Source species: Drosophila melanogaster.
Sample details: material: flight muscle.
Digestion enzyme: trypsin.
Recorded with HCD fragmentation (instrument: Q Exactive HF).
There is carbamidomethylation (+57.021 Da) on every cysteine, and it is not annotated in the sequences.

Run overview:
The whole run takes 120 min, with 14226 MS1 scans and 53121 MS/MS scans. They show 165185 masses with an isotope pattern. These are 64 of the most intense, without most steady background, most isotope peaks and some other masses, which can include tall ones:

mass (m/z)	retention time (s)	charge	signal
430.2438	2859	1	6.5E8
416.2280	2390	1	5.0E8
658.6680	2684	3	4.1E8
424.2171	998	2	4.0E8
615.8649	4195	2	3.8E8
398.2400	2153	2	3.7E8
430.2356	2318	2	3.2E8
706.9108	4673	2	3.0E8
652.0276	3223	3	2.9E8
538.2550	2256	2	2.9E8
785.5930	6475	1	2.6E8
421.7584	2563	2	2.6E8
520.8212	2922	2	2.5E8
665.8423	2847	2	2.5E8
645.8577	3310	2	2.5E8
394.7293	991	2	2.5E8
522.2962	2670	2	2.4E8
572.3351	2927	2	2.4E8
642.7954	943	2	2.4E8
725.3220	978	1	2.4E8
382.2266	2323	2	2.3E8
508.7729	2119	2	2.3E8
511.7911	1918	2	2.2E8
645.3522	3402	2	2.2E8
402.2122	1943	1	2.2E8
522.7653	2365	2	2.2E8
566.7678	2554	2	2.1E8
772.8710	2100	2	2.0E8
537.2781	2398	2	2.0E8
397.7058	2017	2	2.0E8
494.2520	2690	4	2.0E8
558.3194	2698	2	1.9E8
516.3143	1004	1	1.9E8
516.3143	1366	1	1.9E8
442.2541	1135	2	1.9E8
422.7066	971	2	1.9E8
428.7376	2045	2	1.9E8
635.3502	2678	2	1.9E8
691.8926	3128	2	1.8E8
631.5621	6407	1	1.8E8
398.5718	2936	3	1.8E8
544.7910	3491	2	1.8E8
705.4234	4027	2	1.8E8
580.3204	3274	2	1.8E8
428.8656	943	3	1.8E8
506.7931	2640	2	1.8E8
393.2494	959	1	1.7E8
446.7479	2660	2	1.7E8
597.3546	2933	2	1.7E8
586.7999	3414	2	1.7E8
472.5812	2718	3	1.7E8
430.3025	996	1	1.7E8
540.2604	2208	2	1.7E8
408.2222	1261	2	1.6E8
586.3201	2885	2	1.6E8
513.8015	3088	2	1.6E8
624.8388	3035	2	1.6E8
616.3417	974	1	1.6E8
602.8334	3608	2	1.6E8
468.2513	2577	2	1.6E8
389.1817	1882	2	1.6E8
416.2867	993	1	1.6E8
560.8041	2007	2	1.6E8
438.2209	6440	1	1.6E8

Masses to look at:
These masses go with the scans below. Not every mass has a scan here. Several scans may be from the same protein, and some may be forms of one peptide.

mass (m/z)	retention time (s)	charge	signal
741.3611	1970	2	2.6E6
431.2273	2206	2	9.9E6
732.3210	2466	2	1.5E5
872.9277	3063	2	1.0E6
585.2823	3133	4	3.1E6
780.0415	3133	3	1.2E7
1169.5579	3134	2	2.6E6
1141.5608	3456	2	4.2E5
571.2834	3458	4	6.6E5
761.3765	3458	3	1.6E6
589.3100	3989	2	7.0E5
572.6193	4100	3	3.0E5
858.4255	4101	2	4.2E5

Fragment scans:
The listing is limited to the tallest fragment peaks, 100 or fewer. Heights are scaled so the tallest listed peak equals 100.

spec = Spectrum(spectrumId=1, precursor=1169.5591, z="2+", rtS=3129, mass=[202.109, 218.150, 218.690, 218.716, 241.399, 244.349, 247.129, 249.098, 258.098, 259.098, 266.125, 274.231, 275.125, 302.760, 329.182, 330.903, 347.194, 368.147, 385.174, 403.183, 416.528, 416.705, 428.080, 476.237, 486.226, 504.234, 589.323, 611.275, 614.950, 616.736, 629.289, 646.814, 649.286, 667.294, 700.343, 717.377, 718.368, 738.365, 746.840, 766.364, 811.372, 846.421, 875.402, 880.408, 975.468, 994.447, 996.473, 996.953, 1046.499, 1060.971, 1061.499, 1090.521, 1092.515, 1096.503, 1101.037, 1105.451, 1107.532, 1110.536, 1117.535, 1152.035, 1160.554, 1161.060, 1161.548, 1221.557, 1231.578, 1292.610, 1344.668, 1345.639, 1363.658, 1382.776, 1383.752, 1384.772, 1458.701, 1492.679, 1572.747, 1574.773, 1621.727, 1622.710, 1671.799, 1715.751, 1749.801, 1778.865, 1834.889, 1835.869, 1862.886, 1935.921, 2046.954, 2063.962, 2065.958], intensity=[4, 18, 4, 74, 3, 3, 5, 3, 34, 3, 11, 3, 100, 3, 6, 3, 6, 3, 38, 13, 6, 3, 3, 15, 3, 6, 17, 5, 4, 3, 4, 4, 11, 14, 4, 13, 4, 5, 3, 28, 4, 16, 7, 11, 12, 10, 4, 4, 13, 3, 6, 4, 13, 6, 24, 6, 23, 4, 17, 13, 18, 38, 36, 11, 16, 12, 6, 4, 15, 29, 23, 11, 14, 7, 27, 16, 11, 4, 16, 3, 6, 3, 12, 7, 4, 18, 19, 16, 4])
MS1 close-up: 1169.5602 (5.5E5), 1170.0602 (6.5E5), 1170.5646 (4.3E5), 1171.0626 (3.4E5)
Assignments: y2 +AK at 218.150, y3 +E at 347.194, y4 +E at 476.237, y5 +L at 589.323, y6 +Q at 717.377, y7 +E at 846.421, y8 +E at 975.468, y9 +A at 1046.499, y10 +A at 1117.535, y11 +N at 1231.578, y12 +L at 1344.668, y13 +N at 1458.701, y14 +N at 1572.747, y15 +V at 1671.799, y16 +Y at 1834.889, y17 +T at 1935.921, y18 +Q at 2063.962, y19^2 +H at 1101.037, b2 +HH at 275.125, b3 +Q at 403.183, b4 +T at 504.234, b5 +Y at 667.294, b6 +V at 766.364, b7 +N at 880.408, b8 +N at 994.447, b9 +L at 1107.532, b10 +N at 1221.557, b11 +A at 1292.610, b11^2 at 646.814, b12 +A at 1363.658, b13 +E at 1492.679, b13^2 at 746.840, b14 +E at 1621.727, b14^2 at 811.372, b15 +Q at 1749.801, b15^2 at 875.402, b16 +L at 1862.886, b17^2 +E at 996.473, b18^2 +E at 1060.971, b19^2 +A at 1096.503, y3-18 at 329.182, y6-17 at 700.343, y18-17 at 2046.954, y19-17^2 at 1092.515, b3-18 at 385.174, b4-18 at 486.226, b5-18 at 649.286, b9-17 at 1090.521, b12-18 at 1345.639, a2 at 247.129, a6 at 738.365, p-18^2 at 1160.554, p-17^2 at 1161.060, int(HQ) at 266.125
Candidate sequences:
1. HHQTYVNNLNAAEEQLEEAK (prob. 99%)
Protein: Superoxide dismutase [Mn], mitochondrial (Sod2, Q00637)

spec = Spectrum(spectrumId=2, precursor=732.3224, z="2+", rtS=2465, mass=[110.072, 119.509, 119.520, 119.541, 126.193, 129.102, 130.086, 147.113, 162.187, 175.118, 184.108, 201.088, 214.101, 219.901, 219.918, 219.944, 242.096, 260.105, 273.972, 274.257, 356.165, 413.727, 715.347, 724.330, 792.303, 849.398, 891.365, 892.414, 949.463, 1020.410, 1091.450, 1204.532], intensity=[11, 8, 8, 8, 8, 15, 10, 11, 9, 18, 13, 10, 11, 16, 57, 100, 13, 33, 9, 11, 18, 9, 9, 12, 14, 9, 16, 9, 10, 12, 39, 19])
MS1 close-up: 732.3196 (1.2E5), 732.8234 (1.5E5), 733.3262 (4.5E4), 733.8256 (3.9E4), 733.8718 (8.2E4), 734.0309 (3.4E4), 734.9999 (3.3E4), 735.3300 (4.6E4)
Assignments: y1 +K at 147.113, y7 at 792.303, y8 +V at 891.365, y9 +E at 1020.410, y10 +A at 1091.450, y11 +I at 1204.532, b2 +QM at 260.105, y1-18 at 129.102, y1-17 at 130.086, b2-18 at 242.096, b3-17 at 356.165
Candidate sequences:
1. QMIAEVDEDNDGK (prob. 99%)
Protein: EF-hand domain-containing protein D2 homolog (Swip-1, Q9VJ26)

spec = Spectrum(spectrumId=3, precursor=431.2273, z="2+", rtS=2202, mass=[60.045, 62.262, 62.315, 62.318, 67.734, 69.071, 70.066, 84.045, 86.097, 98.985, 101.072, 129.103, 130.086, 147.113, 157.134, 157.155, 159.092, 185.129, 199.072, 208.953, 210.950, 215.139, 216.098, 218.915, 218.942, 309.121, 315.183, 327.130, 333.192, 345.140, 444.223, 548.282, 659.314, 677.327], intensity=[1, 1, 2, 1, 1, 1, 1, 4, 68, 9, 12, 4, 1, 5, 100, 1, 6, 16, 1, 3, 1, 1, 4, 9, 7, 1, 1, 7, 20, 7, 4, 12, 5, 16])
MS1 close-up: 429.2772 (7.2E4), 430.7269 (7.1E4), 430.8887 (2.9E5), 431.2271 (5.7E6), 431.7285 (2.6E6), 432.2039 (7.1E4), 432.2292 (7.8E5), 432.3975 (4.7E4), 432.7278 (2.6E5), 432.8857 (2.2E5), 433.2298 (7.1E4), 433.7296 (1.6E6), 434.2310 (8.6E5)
Assignments: y1 +K at 147.113, y2 +W at 333.192, y4 +SQ at 548.282, y5 +E at 677.327, b2 +AI at 185.129, y1-18 at 129.103, y1-17 at 130.086, y2-18 at 315.183, y3-17 at 444.223, y5-18 at 659.314, a2 at 157.134, int(SQ) at 216.098, int(ESQ-18) at 327.130, int(ESQ) at 345.140, imm(S) at 60.045, imm(E-18) at 84.045, imm(L/I) at 86.097, imm(Q) at 101.072, imm(W) at 159.092
Candidate sequences:
1. AIESQWK (prob. 95%)
Protein: Superoxide dismutase [Mn], mitochondrial (Sod2, Q00637)

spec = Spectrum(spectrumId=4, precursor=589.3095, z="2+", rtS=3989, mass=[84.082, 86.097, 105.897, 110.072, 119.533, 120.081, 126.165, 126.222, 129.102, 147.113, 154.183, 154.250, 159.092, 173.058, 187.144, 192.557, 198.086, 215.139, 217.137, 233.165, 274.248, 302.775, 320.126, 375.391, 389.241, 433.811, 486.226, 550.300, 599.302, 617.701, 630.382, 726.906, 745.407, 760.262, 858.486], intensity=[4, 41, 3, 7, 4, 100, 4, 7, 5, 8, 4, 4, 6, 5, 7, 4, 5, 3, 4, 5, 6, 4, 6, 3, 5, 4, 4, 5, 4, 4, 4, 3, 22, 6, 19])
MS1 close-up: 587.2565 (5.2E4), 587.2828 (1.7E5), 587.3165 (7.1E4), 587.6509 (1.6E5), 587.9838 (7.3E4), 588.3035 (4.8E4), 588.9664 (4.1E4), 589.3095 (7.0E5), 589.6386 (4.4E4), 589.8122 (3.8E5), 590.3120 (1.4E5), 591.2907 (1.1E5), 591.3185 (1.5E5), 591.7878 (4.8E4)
Assignments: y1 +K at 147.113, y3 +EL at 389.241, y5 +LQ at 630.382, y6 +D at 745.407, y7 +L at 858.486, b2 +DG at 173.058, b3 +F at 320.126, y1-18 at 129.102, imm(K-17) at 84.082, imm(L/I) at 86.097, imm(F) at 120.081
Candidate sequences:
1. DGFLDLQELK (prob. 99%)
Protein: EF-hand domain-containing protein D2 homolog (Swip-1, Q9VJ26)

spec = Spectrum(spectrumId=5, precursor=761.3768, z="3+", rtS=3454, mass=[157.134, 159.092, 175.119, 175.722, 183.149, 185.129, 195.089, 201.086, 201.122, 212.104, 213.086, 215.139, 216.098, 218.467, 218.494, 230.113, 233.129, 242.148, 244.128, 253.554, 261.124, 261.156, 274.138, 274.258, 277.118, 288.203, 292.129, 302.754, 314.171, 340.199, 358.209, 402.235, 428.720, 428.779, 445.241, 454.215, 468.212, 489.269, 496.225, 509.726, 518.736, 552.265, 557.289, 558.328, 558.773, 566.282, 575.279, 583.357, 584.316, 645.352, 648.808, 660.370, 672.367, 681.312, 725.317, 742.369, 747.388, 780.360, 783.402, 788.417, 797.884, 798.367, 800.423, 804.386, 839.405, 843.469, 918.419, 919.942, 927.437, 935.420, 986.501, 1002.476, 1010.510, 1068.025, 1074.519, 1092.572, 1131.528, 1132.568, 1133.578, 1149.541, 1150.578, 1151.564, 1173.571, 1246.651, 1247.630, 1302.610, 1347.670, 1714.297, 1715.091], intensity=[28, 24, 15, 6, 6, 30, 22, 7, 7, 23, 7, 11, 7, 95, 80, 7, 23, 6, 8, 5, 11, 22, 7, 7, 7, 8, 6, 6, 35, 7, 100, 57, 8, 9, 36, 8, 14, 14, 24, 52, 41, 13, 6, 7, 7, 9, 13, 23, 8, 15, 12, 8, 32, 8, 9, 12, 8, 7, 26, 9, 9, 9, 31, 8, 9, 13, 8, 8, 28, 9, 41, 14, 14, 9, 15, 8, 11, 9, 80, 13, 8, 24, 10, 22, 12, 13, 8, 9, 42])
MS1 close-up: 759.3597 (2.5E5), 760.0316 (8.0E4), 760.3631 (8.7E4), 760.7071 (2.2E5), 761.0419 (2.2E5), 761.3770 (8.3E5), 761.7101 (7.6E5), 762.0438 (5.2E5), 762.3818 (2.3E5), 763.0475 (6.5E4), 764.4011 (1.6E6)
Assignments: y2 +NK at 261.156, y3 +P at 358.209, y4 +S at 445.241, y5 +L at 558.328, y6 +N at 672.367, y7 +Q at 800.423, y8 +W at 986.501, y9 +F at 1133.578, y10 +I at 1246.651, y18^2 at 1010.510, y19^2 +N(deam) at 1068.025, b8 at 798.367, b9 +H at 935.420, b9^2 at 468.212, b10^2 +T at 518.736, b11 +I at 1149.541, b11^2 at 575.279, b12^2 +F at 648.808, y2-17 at 244.128, y3-18 at 340.199, y7-17 at 783.402, y9-17^2 at 558.773, b10-18^2 at 509.726, b11-18 at 1131.528, b18-18^2 at 1002.476, a3 at 292.129, int(GH) at 195.089, int(LS) at 201.122, int(PN) at 212.104, int(TI) at 215.139, imm(W) at 159.092
Candidate sequences:
1. FN(deam)GGGHINHTIFWQNLSPNK (prob. 99%)
Protein: Superoxide dismutase [Mn], mitochondrial (Sod2, Q00637)

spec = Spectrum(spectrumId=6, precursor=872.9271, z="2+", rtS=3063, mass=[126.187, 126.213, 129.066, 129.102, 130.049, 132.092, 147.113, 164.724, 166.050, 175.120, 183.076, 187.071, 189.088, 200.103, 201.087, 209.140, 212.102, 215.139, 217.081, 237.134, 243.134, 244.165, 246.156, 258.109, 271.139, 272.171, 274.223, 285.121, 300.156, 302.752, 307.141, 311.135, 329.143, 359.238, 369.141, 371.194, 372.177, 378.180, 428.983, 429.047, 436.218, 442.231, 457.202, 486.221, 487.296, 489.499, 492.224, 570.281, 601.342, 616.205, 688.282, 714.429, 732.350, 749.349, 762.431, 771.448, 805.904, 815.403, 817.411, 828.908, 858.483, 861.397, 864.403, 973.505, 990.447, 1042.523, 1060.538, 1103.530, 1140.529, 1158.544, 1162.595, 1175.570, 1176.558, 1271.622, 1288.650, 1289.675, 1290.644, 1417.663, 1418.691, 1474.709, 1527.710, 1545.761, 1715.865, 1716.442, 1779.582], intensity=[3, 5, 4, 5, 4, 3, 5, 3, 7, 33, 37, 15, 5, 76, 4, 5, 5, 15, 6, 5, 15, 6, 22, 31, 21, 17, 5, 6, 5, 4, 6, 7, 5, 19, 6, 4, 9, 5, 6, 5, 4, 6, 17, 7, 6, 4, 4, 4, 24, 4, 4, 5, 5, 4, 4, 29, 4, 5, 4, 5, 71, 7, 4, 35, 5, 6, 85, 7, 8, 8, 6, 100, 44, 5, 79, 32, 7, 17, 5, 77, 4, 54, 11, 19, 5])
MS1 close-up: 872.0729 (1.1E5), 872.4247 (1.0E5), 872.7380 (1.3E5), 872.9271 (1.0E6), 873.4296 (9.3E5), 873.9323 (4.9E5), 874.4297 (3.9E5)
Assignments: y1 +R at 175.120, y2 +A at 246.156, y3 +L at 359.238, y4 +Q at 487.296, y5 +N at 601.342, y6 +L at 714.429, y7 +G at 771.448, y8 +S at 858.483, y9 +D at 973.505, y10 +S at 1060.538, y11 +D at 1175.570, y12 +L at 1288.650, y14 +GE at 1474.709, y15 +A at 1545.761, b2 +AQ at 200.103, b3 +A at 271.139, b5 +GE at 457.202, b6 +L at 570.281, y10-18 at 1042.523, y11-17 at 1158.544, y12-17 at 1271.622, y15-18 at 1527.710, y16-17^2 at 828.908, b2-17 at 183.076, b4-17 at 311.135, p-17^2 at 864.403, int(AG) at 129.066, int(GE) at 187.071, int(EL-28) at 215.139, int(EL) at 243.134, int(AGE) at 258.109, int(GEL) at 300.156, int(AGEL) at 371.194
Candidate sequences:
1. AQAGELDSDSGLNQLAR (prob. 99%)
Protein: EF-hand domain-containing protein D2 homolog (Swip-1, Q9VJ26)

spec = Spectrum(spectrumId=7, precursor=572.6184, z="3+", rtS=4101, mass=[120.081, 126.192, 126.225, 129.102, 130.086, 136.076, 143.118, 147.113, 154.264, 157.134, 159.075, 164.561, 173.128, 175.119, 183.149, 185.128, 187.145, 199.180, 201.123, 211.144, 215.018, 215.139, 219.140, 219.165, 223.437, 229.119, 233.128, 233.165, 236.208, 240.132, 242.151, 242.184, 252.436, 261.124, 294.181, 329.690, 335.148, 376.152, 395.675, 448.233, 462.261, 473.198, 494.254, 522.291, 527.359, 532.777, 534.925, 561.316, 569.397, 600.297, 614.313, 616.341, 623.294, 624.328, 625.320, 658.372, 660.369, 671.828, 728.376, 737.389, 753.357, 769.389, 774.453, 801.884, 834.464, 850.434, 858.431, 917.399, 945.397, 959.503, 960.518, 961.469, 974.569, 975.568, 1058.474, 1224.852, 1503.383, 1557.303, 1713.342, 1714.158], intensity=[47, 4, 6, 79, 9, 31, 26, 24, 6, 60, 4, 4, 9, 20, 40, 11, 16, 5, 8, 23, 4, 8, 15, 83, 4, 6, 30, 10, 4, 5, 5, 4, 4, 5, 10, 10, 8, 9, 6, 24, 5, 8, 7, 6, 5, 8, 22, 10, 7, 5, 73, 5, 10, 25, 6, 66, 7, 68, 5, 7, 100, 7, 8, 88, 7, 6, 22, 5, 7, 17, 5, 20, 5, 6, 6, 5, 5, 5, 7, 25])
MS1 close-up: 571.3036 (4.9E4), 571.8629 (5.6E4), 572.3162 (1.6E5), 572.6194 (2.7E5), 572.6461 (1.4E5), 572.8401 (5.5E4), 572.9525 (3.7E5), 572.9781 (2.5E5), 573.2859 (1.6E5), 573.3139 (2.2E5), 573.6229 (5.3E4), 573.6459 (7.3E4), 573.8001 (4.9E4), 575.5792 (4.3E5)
Assignments: y1 +R at 175.119, y2 +C at 335.148, y3 +I at 448.233, y4 +I at 561.316, y5 +P at 658.372, y5^2 at 329.690, y9^2 at 532.777, y10^2 +Y at 614.313, y11^2 +D at 671.828, y12^2 +Y at 753.357, y13^2 +P at 801.884, y13^3 at 534.925, b2 +LP at 211.144, b9 at 1058.474, a2 at 183.149, p^2 at 858.431, int(AL-28) at 157.134, int(AL) at 185.128, int(PY-28) at 233.128, int(PY) at 261.124, int(PYD) at 376.152, imm(Y) at 136.076
Candidate sequences:
1. LPYDYAALEPIICR + a sodium ion in place of a proton (+21.982 Da) (site open) (prob. 90%)
Protein: Superoxide dismutase [Mn], mitochondrial (Sod2, Q00637)

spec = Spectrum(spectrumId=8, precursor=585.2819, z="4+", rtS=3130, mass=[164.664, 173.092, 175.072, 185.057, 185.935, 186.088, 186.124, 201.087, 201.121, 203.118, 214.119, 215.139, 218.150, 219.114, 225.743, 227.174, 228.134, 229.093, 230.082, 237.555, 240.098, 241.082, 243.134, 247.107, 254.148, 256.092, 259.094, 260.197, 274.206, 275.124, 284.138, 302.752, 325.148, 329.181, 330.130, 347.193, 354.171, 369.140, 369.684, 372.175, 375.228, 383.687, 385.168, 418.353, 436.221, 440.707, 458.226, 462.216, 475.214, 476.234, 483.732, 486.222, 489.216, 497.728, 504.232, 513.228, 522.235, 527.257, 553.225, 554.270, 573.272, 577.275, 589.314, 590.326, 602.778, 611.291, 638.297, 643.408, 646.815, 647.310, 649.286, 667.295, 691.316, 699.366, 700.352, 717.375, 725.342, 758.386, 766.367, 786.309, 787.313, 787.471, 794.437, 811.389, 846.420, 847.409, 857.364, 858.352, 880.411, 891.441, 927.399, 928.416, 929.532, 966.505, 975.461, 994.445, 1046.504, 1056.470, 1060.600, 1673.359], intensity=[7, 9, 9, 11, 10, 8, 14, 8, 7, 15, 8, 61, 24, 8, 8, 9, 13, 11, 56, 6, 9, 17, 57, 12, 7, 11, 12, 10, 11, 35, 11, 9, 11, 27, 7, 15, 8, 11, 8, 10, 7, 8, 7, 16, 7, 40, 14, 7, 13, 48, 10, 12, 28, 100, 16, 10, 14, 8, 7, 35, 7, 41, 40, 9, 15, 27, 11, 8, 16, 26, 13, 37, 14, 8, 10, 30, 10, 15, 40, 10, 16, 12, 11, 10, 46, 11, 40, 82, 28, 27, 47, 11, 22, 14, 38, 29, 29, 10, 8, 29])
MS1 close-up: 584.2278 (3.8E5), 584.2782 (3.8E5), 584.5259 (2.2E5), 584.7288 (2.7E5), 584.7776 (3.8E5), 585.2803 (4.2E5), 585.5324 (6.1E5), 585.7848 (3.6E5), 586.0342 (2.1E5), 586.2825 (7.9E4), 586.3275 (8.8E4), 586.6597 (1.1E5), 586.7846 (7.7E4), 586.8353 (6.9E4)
Same neutral mass as scan 1, in a different charge state and at about the same time. Recurring here: scan 1's y2, y3, y4, y5, y6, y7, y8 and y9.
Assignments: y2 +AK at 218.150, y3 +E at 347.193, y4 +E at 476.234, y5 +L at 589.314, y6 +Q at 717.375, y7 +E at 846.420, y8 +E at 975.461, y9 +A at 1046.504, b2 +HH at 275.124, b4 +QT at 504.232, b5 +Y at 667.295, b6 +V at 766.367, b6^2 at 383.687, b7 +N at 880.411, b7^2 at 440.707, b8 +N at 994.445, b8^2 at 497.728, b9^2 +L at 554.270, b10^2 +N at 611.291, b11^2 +A at 646.815, y2-17 at 201.121, y3-18 at 329.181, y4-18 at 458.226, y6-18 at 699.366, y6-17 at 700.352, b3-18 at 385.168, b4-18 at 486.222, b5-18 at 649.286, b5-18^2 at 325.148, b8-17^2 at 489.216, b10-17^2 at 602.778, b11-17^2 at 638.297, int(AE-28) at 173.092, int(NA) at 186.088, int(VN-28) at 186.124, int(AE) at 201.087, int(VN) at 214.119, int(LE-28) at 215.139, int(NL) at 228.134, int(NN) at 229.093, int(EE-18) at 241.082, int(LE) at 243.134, int(EE) at 259.094, int(AEE) at 330.130, int(LEE) at 372.175
Candidate sequences:
1. HHQTYVNNLNAAEEQLEEAK (prob. 99%)
Protein: Superoxide dismutase [Mn], mitochondrial (Sod2, Q00637)

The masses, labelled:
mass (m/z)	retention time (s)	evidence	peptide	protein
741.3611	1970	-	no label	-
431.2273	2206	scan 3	AIESQWK	Sod2
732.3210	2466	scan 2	QMIAEVDEDNDGK	Swip-1
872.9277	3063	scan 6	AQAGELDSDSGLNQLAR	Swip-1
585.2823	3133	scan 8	HHQTYVNNLNAAEEQLEEAK	Sod2
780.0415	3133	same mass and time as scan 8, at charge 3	HHQTYVNNLNAAEEQLEEAK	Sod2
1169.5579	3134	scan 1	HHQTYVNNLNAAEEQLEEAK	Sod2
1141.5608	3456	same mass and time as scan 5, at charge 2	FN(deam)GGGHINHTIFWQNLSPNK	Sod2
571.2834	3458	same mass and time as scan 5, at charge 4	FN(deam)GGGHINHTIFWQNLSPNK	Sod2
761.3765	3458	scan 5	FN(deam)GGGHINHTIFWQNLSPNK	Sod2
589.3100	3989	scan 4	DGFLDLQELK	Swip-1
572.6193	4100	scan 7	LPYDYAALEPIICR with a sodium ion in place of a proton (+21.982 Da) (unlocalised)	Sod2
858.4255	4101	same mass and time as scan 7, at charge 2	LPYDYAALEPIICR plus a sodium ion in place of a proton (+21.982 Da), site not determined	Sod2

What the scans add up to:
- Scans 1, 3, 5, 7 and 8: 4 peptides of Superoxide dismutase [Mn], mitochondrial (Sod2, Q00637). These scans cover residues 24-37, 47-66, 83-102 and 112-118 of its 217 residues.
- Scans 2, 4 and 6: 3 peptides of EF-hand domain-containing protein D2 homolog (Swip-1, Q9VJ26). These scans cover residues 86-95, 112-124 and 137-153 of its 217 residues.